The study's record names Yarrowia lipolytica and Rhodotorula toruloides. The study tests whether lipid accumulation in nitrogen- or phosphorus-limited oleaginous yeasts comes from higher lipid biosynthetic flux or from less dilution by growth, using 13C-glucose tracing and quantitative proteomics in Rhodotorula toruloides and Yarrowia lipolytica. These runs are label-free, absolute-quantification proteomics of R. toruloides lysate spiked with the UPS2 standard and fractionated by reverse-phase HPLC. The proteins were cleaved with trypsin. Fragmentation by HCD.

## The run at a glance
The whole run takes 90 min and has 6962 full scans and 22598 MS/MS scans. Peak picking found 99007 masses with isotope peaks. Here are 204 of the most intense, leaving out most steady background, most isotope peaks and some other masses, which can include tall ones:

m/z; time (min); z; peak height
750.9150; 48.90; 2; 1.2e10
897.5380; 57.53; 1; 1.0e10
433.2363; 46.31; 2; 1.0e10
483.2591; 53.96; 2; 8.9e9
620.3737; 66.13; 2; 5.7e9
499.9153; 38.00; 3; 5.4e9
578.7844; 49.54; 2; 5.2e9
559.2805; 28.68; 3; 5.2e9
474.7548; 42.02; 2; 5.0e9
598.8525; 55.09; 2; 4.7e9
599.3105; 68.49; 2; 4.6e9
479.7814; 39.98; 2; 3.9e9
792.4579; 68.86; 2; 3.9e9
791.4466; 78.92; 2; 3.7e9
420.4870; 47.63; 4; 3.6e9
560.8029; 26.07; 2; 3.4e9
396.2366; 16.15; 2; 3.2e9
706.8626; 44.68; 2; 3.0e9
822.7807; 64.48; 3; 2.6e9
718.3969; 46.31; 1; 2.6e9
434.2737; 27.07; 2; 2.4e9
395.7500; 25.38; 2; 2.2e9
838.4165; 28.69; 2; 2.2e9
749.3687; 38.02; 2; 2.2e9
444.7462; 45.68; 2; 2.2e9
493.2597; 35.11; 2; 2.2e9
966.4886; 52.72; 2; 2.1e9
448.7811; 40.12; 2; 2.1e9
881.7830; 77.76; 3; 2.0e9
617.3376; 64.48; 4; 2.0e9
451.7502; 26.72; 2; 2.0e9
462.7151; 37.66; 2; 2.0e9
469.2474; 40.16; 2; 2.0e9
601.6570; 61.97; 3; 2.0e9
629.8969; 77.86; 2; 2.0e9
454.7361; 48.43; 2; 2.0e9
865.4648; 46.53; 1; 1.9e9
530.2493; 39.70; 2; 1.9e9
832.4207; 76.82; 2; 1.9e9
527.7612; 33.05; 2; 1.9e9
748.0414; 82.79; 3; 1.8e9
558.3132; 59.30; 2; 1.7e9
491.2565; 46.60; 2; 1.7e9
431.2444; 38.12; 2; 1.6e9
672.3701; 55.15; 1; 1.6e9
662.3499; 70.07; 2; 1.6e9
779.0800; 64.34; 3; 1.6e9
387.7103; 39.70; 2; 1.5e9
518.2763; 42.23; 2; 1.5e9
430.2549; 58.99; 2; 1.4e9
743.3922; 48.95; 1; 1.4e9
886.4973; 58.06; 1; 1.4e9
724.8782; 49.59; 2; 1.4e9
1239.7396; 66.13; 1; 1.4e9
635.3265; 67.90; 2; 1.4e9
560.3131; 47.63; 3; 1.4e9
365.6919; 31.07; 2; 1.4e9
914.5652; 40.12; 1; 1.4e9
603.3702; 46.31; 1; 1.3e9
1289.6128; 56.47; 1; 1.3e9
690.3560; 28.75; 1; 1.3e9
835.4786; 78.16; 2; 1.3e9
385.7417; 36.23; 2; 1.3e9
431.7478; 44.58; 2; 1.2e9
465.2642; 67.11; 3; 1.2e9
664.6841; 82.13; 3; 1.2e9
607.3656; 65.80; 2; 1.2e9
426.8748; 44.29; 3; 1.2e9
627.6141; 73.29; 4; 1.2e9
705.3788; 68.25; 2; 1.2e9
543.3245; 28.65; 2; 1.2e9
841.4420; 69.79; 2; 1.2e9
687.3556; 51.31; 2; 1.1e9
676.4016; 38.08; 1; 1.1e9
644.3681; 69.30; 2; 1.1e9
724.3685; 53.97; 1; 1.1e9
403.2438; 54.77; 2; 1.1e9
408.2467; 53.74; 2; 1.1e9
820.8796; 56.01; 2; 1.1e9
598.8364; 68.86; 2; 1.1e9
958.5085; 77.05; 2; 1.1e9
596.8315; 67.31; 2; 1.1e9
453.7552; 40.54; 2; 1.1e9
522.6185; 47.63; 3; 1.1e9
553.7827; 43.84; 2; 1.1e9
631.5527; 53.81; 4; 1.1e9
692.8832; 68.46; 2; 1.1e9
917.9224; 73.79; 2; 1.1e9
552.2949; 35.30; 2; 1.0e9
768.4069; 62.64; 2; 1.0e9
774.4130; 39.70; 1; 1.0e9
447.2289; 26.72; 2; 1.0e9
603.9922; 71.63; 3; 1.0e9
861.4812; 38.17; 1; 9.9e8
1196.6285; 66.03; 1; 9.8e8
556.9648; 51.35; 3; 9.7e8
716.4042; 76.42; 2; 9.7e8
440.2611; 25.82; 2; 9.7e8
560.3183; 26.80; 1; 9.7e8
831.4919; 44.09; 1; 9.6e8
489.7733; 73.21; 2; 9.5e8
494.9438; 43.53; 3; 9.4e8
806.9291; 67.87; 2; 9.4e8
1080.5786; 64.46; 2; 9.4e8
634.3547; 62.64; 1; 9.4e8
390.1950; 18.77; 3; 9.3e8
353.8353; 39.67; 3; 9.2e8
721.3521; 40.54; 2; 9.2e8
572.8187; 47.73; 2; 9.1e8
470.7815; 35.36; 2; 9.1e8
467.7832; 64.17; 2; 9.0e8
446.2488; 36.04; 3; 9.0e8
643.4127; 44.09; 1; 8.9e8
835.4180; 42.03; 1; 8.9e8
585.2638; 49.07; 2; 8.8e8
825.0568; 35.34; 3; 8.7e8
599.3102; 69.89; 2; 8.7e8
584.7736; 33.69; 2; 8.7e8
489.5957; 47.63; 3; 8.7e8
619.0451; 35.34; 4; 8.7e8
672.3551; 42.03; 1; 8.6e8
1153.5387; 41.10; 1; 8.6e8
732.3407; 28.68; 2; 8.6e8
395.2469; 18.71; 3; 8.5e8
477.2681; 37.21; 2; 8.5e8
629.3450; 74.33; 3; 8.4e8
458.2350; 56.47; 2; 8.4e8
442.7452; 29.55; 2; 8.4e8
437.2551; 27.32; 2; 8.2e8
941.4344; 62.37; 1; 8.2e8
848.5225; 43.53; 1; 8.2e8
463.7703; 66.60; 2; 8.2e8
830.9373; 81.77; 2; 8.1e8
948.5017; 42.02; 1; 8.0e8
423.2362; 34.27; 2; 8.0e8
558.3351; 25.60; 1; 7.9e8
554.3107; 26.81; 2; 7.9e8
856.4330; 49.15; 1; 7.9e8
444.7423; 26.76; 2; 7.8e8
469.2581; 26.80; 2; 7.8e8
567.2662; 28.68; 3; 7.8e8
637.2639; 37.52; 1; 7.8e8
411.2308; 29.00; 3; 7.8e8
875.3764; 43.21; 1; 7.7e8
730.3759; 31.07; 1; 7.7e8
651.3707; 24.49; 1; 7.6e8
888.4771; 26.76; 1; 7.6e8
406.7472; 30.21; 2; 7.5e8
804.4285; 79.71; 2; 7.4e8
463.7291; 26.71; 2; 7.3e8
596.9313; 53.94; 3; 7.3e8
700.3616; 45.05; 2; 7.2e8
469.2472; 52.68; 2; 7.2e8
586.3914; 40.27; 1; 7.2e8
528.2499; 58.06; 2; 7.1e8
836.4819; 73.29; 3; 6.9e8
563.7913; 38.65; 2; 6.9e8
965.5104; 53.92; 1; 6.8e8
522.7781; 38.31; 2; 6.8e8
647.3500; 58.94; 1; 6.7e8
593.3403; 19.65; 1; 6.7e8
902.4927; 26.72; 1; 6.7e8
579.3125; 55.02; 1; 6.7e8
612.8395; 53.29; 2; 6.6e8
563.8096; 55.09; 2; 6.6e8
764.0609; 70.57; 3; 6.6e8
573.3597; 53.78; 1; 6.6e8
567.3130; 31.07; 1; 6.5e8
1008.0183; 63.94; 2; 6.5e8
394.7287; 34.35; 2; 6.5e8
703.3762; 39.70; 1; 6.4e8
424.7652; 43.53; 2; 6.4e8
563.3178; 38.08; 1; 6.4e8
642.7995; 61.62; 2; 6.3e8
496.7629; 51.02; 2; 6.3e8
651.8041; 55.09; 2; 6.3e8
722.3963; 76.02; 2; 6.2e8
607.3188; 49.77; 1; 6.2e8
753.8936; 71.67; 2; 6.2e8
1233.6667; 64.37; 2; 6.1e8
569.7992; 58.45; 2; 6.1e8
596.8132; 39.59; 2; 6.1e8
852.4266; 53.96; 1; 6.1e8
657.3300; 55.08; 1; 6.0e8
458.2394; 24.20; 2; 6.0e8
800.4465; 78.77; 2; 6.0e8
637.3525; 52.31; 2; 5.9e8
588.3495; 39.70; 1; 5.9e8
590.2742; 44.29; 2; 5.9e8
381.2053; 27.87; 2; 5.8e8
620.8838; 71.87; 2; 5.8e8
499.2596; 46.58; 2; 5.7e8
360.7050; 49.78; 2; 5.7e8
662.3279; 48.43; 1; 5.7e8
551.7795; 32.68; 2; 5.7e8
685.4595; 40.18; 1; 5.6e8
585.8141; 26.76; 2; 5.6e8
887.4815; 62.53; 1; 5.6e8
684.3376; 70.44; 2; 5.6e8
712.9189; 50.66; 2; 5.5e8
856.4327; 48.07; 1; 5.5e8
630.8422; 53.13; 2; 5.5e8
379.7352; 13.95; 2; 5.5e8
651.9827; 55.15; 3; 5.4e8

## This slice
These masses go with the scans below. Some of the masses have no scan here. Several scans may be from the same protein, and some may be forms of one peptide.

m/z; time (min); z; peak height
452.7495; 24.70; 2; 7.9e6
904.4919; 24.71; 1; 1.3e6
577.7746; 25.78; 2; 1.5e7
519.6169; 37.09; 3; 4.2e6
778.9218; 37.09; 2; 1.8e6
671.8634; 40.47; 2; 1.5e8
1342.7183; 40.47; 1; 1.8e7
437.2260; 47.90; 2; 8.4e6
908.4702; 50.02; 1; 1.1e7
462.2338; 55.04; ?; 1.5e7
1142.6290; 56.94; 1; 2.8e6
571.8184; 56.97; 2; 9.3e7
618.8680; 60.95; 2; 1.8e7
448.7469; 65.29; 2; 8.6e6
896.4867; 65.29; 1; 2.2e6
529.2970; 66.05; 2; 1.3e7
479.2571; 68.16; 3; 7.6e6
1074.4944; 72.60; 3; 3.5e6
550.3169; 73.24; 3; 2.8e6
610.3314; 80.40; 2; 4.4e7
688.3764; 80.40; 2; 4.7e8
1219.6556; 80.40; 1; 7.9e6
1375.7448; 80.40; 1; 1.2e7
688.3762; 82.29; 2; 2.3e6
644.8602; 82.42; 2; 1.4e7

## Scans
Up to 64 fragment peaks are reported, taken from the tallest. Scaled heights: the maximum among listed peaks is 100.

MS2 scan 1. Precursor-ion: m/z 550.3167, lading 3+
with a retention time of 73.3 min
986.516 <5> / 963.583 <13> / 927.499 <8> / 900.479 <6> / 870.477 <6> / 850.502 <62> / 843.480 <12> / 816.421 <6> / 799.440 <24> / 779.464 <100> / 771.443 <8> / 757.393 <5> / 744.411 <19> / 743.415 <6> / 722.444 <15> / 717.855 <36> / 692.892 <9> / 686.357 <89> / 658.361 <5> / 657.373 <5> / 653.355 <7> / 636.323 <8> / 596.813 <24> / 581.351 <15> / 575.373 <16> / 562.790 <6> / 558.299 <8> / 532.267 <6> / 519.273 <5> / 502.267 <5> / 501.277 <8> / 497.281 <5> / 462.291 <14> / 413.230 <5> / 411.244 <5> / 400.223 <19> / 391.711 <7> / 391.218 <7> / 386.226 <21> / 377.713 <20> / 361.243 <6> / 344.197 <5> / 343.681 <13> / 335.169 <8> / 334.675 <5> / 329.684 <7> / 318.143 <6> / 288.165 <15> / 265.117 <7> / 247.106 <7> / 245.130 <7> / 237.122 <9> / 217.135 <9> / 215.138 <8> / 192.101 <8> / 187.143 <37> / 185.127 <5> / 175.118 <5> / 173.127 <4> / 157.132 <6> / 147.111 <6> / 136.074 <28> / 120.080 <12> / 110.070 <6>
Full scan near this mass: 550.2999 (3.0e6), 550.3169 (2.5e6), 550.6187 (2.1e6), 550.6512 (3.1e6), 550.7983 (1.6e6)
Peak identities: y1 147.111, y3 361.243, y4 462.291, y5 575.373, y6 722.444, y7 779.464, y8 850.502, y9 963.583, b5 501.277, b6 558.299, b7 686.357, b7++ 343.681, b8 799.440, b8++ 400.223, b9 870.477, b10 927.499, b7-H2O++ 334.675, b7-NH3++ 335.169, b8-H2O++ 391.218, b8-NH3++ 391.711, a7 658.361, a8 771.443, int(LA-CO) 157.132, int(LA) 185.127, int(LT-CO) 187.143, int(LT) 215.138, imm(F) 120.080
Candidate peptides:
1. SGRTVGQLAGFLTTLK (confidence 99%)
Source protein: argininosuccinate lyase (FGENESH: predicted gene_17.56, A0A0K3CRK9)

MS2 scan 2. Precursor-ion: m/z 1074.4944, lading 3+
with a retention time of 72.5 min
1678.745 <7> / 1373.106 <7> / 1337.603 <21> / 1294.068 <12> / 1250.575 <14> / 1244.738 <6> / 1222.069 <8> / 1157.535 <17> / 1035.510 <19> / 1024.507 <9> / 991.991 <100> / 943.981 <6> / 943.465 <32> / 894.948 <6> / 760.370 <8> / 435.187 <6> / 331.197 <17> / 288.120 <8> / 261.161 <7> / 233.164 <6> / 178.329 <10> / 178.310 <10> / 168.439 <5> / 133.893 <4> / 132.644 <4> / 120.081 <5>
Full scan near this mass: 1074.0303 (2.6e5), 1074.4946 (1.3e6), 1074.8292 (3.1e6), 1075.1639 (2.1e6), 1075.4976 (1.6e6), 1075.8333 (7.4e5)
Peak identities: y3 331.197, y9 1024.507, y14++ 760.370, y17++ 894.948, y18++ 943.465, y19++ 991.991, y20++ 1035.510, y22++ 1157.535, y23++ 1222.069, y24++ 1250.575, y26++ 1337.603, y27++ 1373.106, b2 261.161, a2 233.164, int(SEA) 288.120, int(FSEA) 435.187, imm(F) 120.081
Candidate peptides:
1. LFSEASSGEDESPPPTAGGMHLNPTFSFPSK (confidence 90%)
Source protein: Proteophosphoglycan ppg4 (FGENESH: predicted gene_1.33, A0A0K3C695)

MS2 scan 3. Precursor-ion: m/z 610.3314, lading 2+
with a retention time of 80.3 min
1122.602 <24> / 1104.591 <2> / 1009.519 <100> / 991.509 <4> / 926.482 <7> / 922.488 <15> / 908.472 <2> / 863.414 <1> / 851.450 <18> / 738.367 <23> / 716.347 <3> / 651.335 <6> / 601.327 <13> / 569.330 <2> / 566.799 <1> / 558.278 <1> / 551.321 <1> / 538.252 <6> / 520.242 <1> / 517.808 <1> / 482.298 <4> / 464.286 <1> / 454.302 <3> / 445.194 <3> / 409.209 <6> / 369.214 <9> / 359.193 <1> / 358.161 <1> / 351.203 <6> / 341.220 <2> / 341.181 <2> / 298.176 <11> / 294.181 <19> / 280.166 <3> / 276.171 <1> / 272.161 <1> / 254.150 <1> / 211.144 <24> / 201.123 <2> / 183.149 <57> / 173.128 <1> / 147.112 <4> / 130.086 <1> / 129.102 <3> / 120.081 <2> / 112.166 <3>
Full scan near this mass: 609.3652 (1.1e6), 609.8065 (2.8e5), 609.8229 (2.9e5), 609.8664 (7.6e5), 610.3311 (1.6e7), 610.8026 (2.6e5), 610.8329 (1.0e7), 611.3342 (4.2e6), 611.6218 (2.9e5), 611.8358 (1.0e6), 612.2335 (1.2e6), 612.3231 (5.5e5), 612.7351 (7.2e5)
Peak identities: y1 147.112, y2 294.181, y3 409.209, y4 538.252, y5 651.335, y6 738.367, y7 851.450, y8 922.488, y9 1009.519, y10 1122.602, b2 211.144, b3 298.176, b4 369.214, b5 482.298, b6 569.330, b9 926.482, y1-H2O 129.102, y1-NH3 130.086, y2-H2O 276.171, y4-H2O 520.242, y9-H2O 991.509, y10-H2O 1104.591, b3-H2O 280.166, b4-H2O 351.203, b5-H2O 464.286, b6-H2O 551.321, b9-H2O 908.472, a2 183.149, a4 341.220, a5 454.302, parent-H2O++ 601.327, int(LS-CO) 173.128, int(LS) 201.123, int(LSA-H2O) 254.150, int(LSA) 272.161, int(LED) 358.161, int(SALS) 359.193, int(SLED) 445.194, imm(F) 120.081
Candidate peptides:
1. PLSALSLEDFK (confidence 99%)
Source protein: argininosuccinate lyase (FGENESH: predicted gene_17.56, A0A0K3CRK9)

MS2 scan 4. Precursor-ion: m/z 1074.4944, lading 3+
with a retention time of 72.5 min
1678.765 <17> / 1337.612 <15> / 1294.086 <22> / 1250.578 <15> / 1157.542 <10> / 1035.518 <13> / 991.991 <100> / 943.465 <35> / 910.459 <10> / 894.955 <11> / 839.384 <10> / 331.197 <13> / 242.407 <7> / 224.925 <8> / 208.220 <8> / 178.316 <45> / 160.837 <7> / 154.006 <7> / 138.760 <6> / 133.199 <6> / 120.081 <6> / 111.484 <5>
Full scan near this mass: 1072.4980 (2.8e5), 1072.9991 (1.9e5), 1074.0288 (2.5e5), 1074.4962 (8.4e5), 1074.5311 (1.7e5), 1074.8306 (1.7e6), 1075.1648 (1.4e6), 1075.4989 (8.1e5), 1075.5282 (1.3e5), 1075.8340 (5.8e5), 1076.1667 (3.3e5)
The same precursor as scan 2 and at about the same time. Shared peaks include that scan's y3, y17++, y18++, y19++, y20++, y22++, y24++ and y26++.
Peak identities: y3 331.197, y8 910.459, y17++ 894.955, y18++ 943.465, y19++ 991.991, y20++ 1035.518, y22++ 1157.542, y24++ 1250.578, y25++ 1294.086, y26++ 1337.612, imm(F) 120.081
Candidate peptides:
1. LFSEASSGEDESPPPTAGGMHLNPTFSFPSK (confidence 90%)
Source protein: Proteophosphoglycan ppg4 (FGENESH: predicted gene_1.33, A0A0K3C695)

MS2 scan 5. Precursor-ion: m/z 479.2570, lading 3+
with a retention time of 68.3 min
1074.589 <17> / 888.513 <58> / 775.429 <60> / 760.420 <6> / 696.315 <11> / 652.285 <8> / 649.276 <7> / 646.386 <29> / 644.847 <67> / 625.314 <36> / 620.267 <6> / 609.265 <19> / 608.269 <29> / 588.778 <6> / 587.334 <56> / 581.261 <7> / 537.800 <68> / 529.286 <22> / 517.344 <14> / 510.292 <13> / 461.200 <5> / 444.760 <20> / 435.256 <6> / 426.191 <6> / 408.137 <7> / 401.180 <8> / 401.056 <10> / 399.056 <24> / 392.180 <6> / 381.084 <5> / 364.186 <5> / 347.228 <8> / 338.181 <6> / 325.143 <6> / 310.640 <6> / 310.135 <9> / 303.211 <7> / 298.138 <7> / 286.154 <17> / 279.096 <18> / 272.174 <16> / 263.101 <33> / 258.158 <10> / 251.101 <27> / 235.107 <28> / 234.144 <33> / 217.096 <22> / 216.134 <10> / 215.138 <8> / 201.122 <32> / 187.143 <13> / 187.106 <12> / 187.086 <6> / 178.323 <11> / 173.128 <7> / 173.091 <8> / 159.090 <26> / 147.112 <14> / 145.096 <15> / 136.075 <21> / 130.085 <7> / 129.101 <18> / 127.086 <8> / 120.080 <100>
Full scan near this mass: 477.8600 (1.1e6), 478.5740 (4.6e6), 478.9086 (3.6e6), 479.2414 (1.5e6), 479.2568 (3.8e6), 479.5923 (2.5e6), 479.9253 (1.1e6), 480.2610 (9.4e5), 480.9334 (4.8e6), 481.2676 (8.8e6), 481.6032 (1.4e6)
Peak identities: y1 147.112, y2 303.211, y4 517.344, y5 646.386, y6 775.429, y7 888.513, y7++ 444.760, y8 1074.589, y8++ 537.800, y9++ 587.334, y10++ 644.847, b2 263.101, y1-H2O 129.101, y1-NH3 130.085, y8-NH3++ 529.286, a2 235.107, int(TL-CO) 187.143, int(TL) 215.138, int(VW-CO) 258.158, int(VW) 286.154, int(DVW) 401.180, imm(F) 120.080, imm(W) 159.090
Candidate peptides:
1. FDVWLEETLRK (confidence 99%)
Source protein: Alcohol acetyltransferase (AAT19DRAFT_13960, A0A2T0AAA6)

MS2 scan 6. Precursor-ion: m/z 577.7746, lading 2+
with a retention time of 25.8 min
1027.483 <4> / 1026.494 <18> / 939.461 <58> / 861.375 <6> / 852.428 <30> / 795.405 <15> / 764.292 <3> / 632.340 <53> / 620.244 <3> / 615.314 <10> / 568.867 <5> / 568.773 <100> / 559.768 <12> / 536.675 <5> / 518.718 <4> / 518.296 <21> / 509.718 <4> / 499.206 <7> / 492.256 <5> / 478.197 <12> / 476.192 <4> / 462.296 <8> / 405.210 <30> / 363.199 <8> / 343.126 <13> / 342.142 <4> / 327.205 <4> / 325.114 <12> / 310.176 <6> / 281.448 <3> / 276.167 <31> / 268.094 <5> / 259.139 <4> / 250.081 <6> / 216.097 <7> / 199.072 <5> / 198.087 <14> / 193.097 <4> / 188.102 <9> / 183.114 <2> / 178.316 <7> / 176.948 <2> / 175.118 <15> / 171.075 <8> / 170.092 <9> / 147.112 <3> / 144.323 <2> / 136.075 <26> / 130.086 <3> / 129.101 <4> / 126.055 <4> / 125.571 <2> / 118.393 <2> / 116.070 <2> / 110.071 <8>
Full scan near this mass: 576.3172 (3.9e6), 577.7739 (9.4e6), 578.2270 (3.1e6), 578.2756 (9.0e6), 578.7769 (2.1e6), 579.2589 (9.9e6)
Peak identities: y1 175.118, y2 276.167, y3 405.210, y4 518.296, y5 632.340, y6 795.405, y7 852.428, y8 939.461, y9 1026.494, b2 216.097, y2-NH3 259.139, y5-NH3 615.314, b2-H2O 198.087, b2-NH3 199.072, b4-H2O 342.142, b4-NH3 343.126, b6-NH3 620.244, b8-H2O 861.375, a2 188.102, parent-H2O++ 568.773, imm(Y) 136.075
Candidate peptides:
1. QSSGYNIETR (confidence 99%)
Source protein: 20S proteasome subunit beta 6 (AAT19DRAFT_10793, A0A2S9ZXZ9)

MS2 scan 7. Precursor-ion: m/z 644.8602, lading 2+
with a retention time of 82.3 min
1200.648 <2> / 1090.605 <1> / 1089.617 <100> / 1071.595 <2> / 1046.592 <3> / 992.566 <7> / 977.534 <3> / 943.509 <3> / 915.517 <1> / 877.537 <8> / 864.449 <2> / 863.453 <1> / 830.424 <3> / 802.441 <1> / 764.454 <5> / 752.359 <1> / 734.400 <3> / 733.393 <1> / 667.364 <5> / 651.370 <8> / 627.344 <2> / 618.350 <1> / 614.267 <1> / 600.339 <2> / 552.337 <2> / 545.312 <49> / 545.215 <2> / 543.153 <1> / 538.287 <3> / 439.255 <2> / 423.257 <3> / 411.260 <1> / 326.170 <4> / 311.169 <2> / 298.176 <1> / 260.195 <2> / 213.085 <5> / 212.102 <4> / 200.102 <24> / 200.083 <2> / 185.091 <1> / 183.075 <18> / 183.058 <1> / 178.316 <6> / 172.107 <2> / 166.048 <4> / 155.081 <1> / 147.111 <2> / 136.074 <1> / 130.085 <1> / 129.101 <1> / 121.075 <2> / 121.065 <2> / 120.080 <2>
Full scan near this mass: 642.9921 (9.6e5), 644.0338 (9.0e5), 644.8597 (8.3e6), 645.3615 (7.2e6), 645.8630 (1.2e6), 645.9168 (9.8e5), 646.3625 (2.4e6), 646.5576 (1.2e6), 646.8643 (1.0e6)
Peak identities: y1 147.111, y2 260.195, y3 423.257, y4 538.287, y5 651.370, y6 764.454, y7 877.537, y8 992.566, y9 1089.617, y9++ 545.312, b2 200.102, y1-H2O 129.101, y1-NH3 130.085, y10-NH3 1200.648, y10-H2O++ 600.339, b2-NH3 183.075, b7-NH3 734.400, a2 172.107, int(PD-CO) 185.091, int(PD) 213.085, int(PDL) 326.170, int(PDLL) 439.255, int(PDLLL) 552.337, int(PDLLLD) 667.364, imm(Y) 136.074
Candidate peptides:
1. AQPDLLLDYLK (confidence 99%)
Source protein: Ribosome 60S biogenesis N-terminal-domain containing protein (FGENESH: predicted gene_10.291, A0A0K3CKV2)

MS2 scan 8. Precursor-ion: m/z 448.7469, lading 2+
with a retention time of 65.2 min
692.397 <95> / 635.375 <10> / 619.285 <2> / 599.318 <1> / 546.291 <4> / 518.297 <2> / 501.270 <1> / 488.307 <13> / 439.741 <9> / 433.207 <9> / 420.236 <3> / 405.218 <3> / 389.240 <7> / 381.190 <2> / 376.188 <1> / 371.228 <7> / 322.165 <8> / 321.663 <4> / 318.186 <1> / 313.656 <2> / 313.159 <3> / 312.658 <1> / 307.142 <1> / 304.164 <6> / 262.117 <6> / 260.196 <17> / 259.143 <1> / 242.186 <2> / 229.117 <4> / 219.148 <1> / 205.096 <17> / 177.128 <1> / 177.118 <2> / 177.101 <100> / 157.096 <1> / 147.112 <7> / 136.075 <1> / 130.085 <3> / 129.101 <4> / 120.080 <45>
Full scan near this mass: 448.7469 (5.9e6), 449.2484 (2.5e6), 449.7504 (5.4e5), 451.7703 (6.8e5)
Peak identities: y1 147.112, y2 260.196, y3 389.240, y4 488.307, y5 635.375, y5++ 318.186, y6 692.397, y7++ 420.236, b2 205.096, b3 262.117, y1-H2O 129.101, y1-NH3 130.085, y2-H2O 242.186, y3-H2O 371.228, b6-H2O 619.285, a2 177.101, parent-H2O++ 439.741, int(VE) 229.117, int(GFV) 304.164, int(FVE) 376.188, int(GFVE) 433.207, imm(F) 120.080
Candidate peptides:
1. GFGFVELK (confidence 99%)
Source protein: 28 kDa ribonucleo protein (FGENESH: predicted gene_5.186, A0A0K3CE30)

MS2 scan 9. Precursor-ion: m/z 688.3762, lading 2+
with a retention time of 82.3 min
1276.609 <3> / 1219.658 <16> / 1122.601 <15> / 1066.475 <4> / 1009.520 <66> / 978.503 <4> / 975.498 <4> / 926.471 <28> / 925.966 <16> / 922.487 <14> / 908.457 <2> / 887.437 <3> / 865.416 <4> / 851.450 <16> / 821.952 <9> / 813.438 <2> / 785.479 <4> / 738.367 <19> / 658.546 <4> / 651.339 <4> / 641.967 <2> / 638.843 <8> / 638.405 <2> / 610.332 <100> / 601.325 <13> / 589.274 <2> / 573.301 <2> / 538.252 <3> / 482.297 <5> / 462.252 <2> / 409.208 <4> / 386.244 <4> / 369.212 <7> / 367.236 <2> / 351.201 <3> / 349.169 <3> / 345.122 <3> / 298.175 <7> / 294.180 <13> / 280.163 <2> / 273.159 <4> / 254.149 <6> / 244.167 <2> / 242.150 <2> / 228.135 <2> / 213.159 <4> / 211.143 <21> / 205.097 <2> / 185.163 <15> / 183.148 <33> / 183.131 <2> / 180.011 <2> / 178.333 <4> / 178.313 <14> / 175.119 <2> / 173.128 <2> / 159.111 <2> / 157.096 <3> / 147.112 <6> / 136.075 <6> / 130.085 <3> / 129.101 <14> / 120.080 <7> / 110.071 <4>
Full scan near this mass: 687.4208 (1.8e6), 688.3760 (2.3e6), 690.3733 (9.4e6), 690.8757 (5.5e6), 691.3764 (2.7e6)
Against scan 3, the neutral mass is about 156.09 Da heavier. Shared peaks include scan 3's y3, y4, y5, y6, y7, y8, y9 and y10. Moved by the same mass: that scan's b2 to 367.236 (b4 here).
Peak identities: y1 147.112, y2 294.180, y3 409.208, y4 538.252, y5 651.339, y6 738.367, y7 851.450, y8 922.487, y9 1009.520, y10 1122.601, y11 1219.658, y11++ 610.332, b2 157.096, b3 254.149, b4 367.236, y1-NH3 130.085, y11-H2O++ 601.325, a2 129.101, int(PL-CO) 183.148, int(PL) 211.143, int(PLS-H2O) 280.163, int(PLS) 298.175, int(PLSA) 369.212, int(PLSAL) 482.297, imm(F) 120.080
Candidate peptides:
1. GVPLSALSLEDFK (confidence 99%)
Source protein: argininosuccinate lyase (FGENESH: predicted gene_17.56, A0A0K3CRK9)

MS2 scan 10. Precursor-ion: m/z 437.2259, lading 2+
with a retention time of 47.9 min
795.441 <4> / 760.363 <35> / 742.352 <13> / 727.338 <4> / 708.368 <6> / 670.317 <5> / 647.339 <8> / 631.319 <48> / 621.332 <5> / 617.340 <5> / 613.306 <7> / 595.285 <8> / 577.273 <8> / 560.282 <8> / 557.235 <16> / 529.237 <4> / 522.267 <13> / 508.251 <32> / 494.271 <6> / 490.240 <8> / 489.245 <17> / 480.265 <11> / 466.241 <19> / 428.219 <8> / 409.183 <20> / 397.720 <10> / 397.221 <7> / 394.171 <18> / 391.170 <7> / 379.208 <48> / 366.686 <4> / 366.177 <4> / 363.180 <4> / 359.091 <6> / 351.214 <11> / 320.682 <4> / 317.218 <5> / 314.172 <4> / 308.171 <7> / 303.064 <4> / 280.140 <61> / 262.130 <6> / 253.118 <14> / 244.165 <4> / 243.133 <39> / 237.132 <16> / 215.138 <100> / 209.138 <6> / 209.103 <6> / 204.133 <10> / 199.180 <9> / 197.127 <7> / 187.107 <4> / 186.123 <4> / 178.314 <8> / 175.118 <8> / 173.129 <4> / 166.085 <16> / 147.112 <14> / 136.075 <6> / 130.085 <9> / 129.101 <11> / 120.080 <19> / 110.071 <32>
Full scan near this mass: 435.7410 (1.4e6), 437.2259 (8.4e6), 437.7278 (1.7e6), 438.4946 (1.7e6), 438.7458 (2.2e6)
Peak identities: y1 166.085, y2 253.118, y4 489.245, y5 560.282, y6 631.319, y7 760.363, b2 243.133, b3 314.172, b5 522.267, b6 621.332, b7 708.368, y6-H2O 613.306, y7-H2O 742.352, a2 215.138, a5 494.271, parent-H2O++ 428.219, int(VS) 187.107, int(AH) 209.103, int(HV-CO) 209.138, int(HV) 237.132, int(AAH) 280.140, int(AHV) 308.171, int(AAHV) 379.208, int(EAAH) 409.183, imm(H) 110.071, imm(F) 120.080
Candidate peptides:
1. LEAAHVSF (confidence 99%)
Source protein: BY PROTMAP: gi|647397946|emb|CDR41404.1| RHTO0S06e01530g1_1 [Rhodosporidium toruloides] (FGENESH: predicted gene_2.63, A0A0K3C846)

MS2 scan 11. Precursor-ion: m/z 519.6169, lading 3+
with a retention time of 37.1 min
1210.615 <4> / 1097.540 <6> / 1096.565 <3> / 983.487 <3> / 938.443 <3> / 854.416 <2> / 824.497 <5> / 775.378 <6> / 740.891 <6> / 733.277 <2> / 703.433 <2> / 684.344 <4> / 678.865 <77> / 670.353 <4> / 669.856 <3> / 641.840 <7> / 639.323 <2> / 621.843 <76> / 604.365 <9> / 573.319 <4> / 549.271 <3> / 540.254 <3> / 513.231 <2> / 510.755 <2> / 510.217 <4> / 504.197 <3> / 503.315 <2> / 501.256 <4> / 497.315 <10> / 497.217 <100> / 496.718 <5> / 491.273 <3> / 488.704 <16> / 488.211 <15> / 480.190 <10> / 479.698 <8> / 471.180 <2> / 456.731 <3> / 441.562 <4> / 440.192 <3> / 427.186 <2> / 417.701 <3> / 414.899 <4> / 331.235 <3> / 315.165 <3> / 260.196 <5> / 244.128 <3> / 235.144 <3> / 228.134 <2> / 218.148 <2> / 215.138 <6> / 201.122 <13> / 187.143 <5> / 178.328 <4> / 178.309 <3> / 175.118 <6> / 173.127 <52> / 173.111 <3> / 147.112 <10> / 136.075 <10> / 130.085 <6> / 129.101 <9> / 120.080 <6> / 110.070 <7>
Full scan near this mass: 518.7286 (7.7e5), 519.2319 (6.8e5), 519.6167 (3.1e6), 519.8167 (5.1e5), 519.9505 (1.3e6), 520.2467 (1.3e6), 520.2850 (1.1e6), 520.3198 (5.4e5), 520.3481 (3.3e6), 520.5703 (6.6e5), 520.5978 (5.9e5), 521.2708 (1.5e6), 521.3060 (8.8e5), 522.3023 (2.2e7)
Peak identities: y1 147.112, y2 260.196, y3 331.235, y5 503.315, y6 604.365, y7 703.433, y11++ 573.319, y12++ 621.843, y12+++ 414.899, y13++ 678.865, b2 201.122, b3 315.165, b8 854.416, y1-H2O 129.101, y1-NH3 130.085, y13-H2O++ 669.856, y13-NH3++ 670.353, a2 173.127, int(LN) 228.134, int(TAA) 244.128, int(PGRND) 540.254, int(PGRNDV) 639.323
Candidate peptides:
1. SLNPGRNDVTTAALK (confidence 99%)
Source protein: Ribosome 60S biogenesis N-terminal-domain containing protein (FGENESH: predicted gene_10.291, A0A0K3CKV2)

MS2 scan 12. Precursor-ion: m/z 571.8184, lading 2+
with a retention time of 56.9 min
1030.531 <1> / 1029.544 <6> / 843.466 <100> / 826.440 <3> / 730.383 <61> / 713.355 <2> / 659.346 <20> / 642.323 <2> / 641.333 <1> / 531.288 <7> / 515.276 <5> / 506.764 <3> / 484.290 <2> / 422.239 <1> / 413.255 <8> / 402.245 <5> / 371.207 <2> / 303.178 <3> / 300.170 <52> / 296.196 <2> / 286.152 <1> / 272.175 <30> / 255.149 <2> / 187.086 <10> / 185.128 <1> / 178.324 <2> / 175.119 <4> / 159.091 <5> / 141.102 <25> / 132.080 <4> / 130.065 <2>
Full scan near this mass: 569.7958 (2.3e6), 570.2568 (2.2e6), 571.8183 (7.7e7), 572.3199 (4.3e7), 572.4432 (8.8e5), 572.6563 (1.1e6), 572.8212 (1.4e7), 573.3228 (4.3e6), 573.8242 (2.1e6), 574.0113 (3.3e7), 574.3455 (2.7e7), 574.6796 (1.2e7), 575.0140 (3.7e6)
Peak identities: y1 175.119, y2 303.178, y3 402.245, y4 531.288, y5 659.346, y6 730.383, y7 843.466, y7++ 422.239, y8 1029.544, y8++ 515.276, b2 300.170, b3 413.255, b4 484.290, y2-NH3 286.152, y5-H2O 641.333, y5-NH3 642.323, y6-NH3 713.355, y7-NH3 826.440, y8-NH3++ 506.764, a2 272.175, int(LA) 185.128, int(WLA) 371.207, imm(W) 159.091
Candidate peptides:
1. LWLAQEVQR (confidence 99%)
Source protein: argininosuccinate lyase (FGENESH: predicted gene_17.56, A0A0K3CRK9)

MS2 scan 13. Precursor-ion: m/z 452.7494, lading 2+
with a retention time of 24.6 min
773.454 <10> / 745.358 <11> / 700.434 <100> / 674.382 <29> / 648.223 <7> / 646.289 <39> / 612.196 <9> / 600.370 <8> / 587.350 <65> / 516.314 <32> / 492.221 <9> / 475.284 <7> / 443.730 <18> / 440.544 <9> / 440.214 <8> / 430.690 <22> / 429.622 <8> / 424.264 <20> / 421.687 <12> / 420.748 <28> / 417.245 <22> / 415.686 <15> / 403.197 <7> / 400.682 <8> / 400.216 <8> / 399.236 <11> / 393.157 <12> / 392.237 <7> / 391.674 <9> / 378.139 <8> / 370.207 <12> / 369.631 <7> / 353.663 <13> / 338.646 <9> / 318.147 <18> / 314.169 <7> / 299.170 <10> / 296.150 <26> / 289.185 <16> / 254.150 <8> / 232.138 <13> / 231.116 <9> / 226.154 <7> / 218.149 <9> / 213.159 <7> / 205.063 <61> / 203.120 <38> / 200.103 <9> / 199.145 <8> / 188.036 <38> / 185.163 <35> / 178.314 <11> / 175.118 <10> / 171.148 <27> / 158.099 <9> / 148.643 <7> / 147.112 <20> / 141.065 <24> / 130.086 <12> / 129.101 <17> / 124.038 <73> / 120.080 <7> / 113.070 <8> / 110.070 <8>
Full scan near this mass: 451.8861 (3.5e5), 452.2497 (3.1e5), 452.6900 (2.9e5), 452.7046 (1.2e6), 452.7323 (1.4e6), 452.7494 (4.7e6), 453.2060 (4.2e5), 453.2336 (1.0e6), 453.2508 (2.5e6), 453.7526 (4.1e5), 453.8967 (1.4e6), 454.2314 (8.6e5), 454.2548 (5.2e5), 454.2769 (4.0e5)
Peak identities: y1 147.112, y2 218.149, y3 289.185, y4 417.245, y5 516.314, y6 587.350, y7 700.434, b2 205.063, b3 318.147, y1-H2O 129.101, y1-NH3 130.086, y4-H2O 399.236, y4-NH3 400.216, b2-CH4SO 141.065, b3-CH4SO 254.150, parent-CH4SO++ 420.748, int(AVQ) 299.170, int(AVQA) 370.207
Candidate peptides:
1. GM(ox)LAVQAAK (confidence 99%)
Source protein: Probable enoyl-CoA hydratase, mitochondrial (FGENESH: predicted gene_6.291, A0A0K3CEY6)

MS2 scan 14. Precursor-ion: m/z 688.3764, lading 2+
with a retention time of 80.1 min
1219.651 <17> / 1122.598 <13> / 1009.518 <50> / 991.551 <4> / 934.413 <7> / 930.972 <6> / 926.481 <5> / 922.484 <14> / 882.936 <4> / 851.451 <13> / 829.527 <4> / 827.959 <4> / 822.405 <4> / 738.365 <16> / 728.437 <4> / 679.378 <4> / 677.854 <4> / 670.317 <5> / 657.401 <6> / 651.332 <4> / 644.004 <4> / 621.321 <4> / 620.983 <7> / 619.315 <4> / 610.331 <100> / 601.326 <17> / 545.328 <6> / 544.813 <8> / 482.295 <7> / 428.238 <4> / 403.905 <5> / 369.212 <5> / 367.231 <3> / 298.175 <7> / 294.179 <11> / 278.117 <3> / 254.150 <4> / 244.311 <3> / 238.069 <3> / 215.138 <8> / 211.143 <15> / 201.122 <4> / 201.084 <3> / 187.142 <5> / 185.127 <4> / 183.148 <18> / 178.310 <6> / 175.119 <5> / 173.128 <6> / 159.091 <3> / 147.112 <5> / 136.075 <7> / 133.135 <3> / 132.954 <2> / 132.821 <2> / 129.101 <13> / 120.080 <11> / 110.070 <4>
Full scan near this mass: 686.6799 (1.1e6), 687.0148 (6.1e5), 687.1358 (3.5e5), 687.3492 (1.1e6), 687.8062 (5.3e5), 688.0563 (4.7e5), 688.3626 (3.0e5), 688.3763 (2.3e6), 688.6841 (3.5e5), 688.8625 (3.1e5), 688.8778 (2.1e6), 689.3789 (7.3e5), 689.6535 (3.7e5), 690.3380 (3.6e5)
Same precursor as scan 9, but 2 min earlier. Shared peaks include that scan's y5, y6, y7, y8, y9, y10, y11 and y11++.
Peak identities: y1 147.112, y2 294.179, y5 651.332, y6 738.365, y7 851.451, y8 922.484, y9 1009.518, y10 1122.598, y11 1219.651, y11++ 610.331, b3 254.150, b4 367.231, y11-H2O++ 601.326, a2 129.101, parent-H2O++ 679.378, int(LS-CO) 173.128, int(PL-CO) 183.148, int(AL) 185.127, int(LS) 201.122, int(PL) 211.143, int(PLS) 298.175, int(PLSA) 369.212, int(PLSAL) 482.295, imm(F) 120.080
Candidate peptides:
1. GVPLSALSLEDFK (confidence 99%)
Source protein: argininosuccinate lyase (FGENESH: predicted gene_17.56, A0A0K3CRK9)

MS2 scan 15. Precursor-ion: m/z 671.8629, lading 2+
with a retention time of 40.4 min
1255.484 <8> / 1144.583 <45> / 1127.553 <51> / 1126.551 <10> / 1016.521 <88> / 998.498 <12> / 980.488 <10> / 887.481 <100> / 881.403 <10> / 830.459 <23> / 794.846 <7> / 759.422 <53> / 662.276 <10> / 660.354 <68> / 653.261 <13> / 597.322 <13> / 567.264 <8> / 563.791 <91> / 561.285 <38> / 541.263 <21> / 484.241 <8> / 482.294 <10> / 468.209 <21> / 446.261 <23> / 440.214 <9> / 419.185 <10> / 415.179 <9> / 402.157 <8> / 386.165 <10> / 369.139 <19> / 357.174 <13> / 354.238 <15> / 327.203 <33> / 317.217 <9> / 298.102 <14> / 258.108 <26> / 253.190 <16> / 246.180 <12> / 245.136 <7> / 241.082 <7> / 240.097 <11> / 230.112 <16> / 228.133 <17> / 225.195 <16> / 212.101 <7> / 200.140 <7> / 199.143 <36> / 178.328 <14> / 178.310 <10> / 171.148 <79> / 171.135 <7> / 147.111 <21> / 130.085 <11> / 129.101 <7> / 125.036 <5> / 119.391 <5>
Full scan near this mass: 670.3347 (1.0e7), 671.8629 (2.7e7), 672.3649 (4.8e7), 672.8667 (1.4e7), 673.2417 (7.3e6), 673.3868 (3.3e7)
Peak identities: y1 147.111, y2 246.180, y3 317.217, y4 446.261, y5 561.285, y6 660.354, y7 759.422, y8 830.459, y9 887.481, y10 1016.521, y11 1144.583, b2 199.143, b3 327.203, y1-H2O 129.101, y1-NH3 130.085, y11-NH3 1127.553, y11-H2O++ 563.791, a2 171.148, int(VQ-CO) 200.140, int(VQ) 228.133, int(QE-CO) 230.112, int(QE-H2O) 240.097, int(QE) 258.108, int(VQE) 357.174, int(QEGA) 386.165, int(VDEA) 415.179
Candidate peptides:
1. VVQEGAVVDEAVK (confidence 99%)
Source protein: Probable enoyl-CoA hydratase, mitochondrial (FGENESH: predicted gene_6.291, A0A0K3CEY6)

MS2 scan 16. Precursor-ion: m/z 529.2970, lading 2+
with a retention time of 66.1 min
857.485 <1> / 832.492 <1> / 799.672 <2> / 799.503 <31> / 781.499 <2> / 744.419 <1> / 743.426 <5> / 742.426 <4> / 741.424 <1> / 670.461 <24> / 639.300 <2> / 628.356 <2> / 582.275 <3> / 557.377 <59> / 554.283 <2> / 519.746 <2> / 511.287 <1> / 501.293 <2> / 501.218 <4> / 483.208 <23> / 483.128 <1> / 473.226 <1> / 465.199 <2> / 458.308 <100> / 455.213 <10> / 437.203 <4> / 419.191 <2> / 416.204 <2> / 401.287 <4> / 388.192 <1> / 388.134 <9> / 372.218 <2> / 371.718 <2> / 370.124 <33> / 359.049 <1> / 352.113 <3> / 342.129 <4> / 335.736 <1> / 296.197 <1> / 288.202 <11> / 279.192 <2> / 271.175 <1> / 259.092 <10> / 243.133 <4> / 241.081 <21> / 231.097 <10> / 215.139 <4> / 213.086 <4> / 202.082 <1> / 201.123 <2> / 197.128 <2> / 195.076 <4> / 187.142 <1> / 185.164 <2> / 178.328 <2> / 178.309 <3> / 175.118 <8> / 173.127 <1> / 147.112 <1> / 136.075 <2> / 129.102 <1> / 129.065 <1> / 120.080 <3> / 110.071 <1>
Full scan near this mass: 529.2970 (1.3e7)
Peak identities: y1 175.118, y2 288.202, y3 401.287, y4 458.308, y5 557.377, y5++ 279.192, y6 670.461, y6++ 335.736, y7 799.503, b2 259.092, b3 388.134, b4 501.218, y2-NH3 271.175, y7-H2O 781.499, b2-H2O 241.081, b3-H2O 370.124, b4-H2O 483.208, b5-H2O 582.275, b6-H2O 639.300, a2 231.097, a4 473.226, int(EL-CO) 215.139, int(EL) 243.133
Candidate peptides:
1. EEELVGLLR (confidence 99%)
Source protein: Ribosome 60S biogenesis N-terminal-domain containing protein (FGENESH: predicted gene_10.291, A0A0K3CKV2)

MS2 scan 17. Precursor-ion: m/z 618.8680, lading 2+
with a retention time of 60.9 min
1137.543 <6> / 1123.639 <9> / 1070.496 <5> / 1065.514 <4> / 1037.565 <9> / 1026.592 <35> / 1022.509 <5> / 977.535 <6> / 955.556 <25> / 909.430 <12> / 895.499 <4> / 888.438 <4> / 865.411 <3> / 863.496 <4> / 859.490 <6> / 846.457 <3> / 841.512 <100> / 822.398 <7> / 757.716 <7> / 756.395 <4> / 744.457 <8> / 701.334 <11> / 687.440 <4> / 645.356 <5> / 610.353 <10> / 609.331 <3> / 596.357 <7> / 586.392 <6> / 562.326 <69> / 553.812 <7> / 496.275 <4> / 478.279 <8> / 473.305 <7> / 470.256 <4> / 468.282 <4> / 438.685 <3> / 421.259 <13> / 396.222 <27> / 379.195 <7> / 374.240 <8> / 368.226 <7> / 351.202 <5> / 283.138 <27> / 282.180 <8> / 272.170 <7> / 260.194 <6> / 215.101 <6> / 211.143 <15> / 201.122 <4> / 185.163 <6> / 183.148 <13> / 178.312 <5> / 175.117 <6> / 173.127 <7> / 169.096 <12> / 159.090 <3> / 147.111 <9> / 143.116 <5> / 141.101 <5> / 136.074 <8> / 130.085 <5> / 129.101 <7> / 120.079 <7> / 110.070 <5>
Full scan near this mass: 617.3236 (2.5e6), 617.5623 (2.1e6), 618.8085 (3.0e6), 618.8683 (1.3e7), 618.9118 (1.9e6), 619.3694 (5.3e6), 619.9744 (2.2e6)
Peak identities: y1 147.111, y2 260.194, y3 374.240, y4 473.305, y5 586.392, y6 687.440, y7 744.457, y8 841.512, y8++ 421.259, y9 955.556, y9++ 478.279, y10 1026.592, y11 1123.639, y11++ 562.326, b2 211.143, b3 282.180, b4 396.222, b9 863.496, b10 977.535, y1-H2O 129.101, y1-NH3 130.085, y11-NH3++ 553.812, b4-NH3 379.195, b9-NH3 846.457, a2 183.148, a4 368.226, parent-NH3++ 610.353, int(PA-CO) 141.101, int(PA) 169.096, int(PAN) 283.138, int(PGTLV) 468.282
Candidate peptides:
1. LPANPGTLVNLK (confidence 99%)
Source protein: BY PROTMAP: gi|472581658|gb|EMS19381.1| RAM signaling pathway, SOG2 [Rhodosporidium toruloides NP11] gi|647398379|emb|CDR42238.1| RHTO0S06e11342g1_1 [Rhodosporidium toruloides] (FGENESH: predicted gene_3.635, A0A0K3CBS9)

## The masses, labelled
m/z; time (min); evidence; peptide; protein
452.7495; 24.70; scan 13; GM(ox)LAVQAAK; Probable enoyl-CoA hydratase, mitochondrial (A0A0K3CEY6)
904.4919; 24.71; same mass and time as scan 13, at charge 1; GM(ox)LAVQAAK; Probable enoyl-CoA hydratase, mitochondrial (A0A0K3CEY6)
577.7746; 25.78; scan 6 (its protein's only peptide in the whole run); QSSGYNIETR; 20S proteasome subunit beta 6 (A0A2S9ZXZ9) (rests on one peptide)
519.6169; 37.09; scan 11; SLNPGRNDVTTAALK; Ribosome 60S biogenesis N-terminal-domain containing protein (A0A0K3CKV2)
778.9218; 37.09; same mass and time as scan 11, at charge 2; SLNPGRNDVTTAALK; Ribosome 60S biogenesis N-terminal-domain containing protein (A0A0K3CKV2)
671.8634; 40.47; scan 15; VVQEGAVVDEAVK; Probable enoyl-CoA hydratase, mitochondrial (A0A0K3CEY6)
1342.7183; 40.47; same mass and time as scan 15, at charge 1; VVQEGAVVDEAVK; Probable enoyl-CoA hydratase, mitochondrial (A0A0K3CEY6)
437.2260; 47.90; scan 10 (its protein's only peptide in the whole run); LEAAHVSF; BY PROTMAP: gi|647397946|emb|CDR41404.1| RHTO0S06e01530g1_1 [Rhodosporidium toruloides] (A0A0K3C846) (rests on one peptide)
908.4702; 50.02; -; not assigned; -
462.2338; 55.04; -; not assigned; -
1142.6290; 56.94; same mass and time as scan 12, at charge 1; LWLAQEVQR; argininosuccinate lyase (A0A0K3CRK9)
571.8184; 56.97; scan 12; LWLAQEVQR; argininosuccinate lyase (A0A0K3CRK9)
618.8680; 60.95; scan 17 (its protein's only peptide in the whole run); LPANPGTLVNLK; BY PROTMAP: gi|472581658|gb|EMS19381.1| RAM signaling pathway, SOG2 [Rhodosporidium toruloides NP11] gi|647398379|emb|CDR42238.1| RHTO0S06e11342g1_1 [Rhodosporidium toruloides] (A0A0K3CBS9) (rests on one peptide)
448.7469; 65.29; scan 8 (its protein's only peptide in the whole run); GFGFVELK; 28 kDa ribonucleo protein (A0A0K3CE30) (rests on one peptide)
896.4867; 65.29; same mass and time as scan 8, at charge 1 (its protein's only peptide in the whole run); GFGFVELK; 28 kDa ribonucleo protein (A0A0K3CE30) (rests on one peptide)
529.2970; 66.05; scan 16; EEELVGLLR; Ribosome 60S biogenesis N-terminal-domain containing protein (A0A0K3CKV2)
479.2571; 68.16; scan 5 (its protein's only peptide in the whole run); FDVWLEETLRK; Alcohol acetyltransferase (A0A2T0AAA6) (rests on one peptide)
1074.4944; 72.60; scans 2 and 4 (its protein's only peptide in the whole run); LFSEASSGEDESPPPTAGGMHLNPTFSFPSK; Proteophosphoglycan ppg4 (A0A0K3C695) (rests on one peptide)
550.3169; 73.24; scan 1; SGRTVGQLAGFLTTLK; argininosuccinate lyase (A0A0K3CRK9)
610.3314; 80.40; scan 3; PLSALSLEDFK; argininosuccinate lyase (A0A0K3CRK9)
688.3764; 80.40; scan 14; GVPLSALSLEDFK; argininosuccinate lyase (A0A0K3CRK9)
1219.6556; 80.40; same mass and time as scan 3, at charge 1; PLSALSLEDFK; argininosuccinate lyase (A0A0K3CRK9)
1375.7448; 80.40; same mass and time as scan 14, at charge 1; GVPLSALSLEDFK; argininosuccinate lyase (A0A0K3CRK9)
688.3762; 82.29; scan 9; GVPLSALSLEDFK; argininosuccinate lyase (A0A0K3CRK9)
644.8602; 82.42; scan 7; AQPDLLLDYLK; Ribosome 60S biogenesis N-terminal-domain containing protein (A0A0K3CKV2)

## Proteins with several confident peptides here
- Scans 1, 3, 9, 12 and 14: 4 peptides of argininosuccinate lyase (FGENESH: predicted gene_17.56, A0A0K3CRK9). These scans cover residues 127-135, 304-319 and 406-418 of its 468 residues.
- Scans 7, 11 and 16: 3 peptides of Ribosome 60S biogenesis N-terminal-domain containing protein (FGENESH: predicted gene_10.291, A0A0K3CKV2). These scans cover residues 65-75, 141-155 and 794-802 of its 1899 residues.
- Scans 13 and 15: 2 peptides of Probable enoyl-CoA hydratase, mitochondrial (FGENESH: predicted gene_6.291, A0A0K3CEY6). These scans cover residues 213-225 and 234-242 of its 291 residues.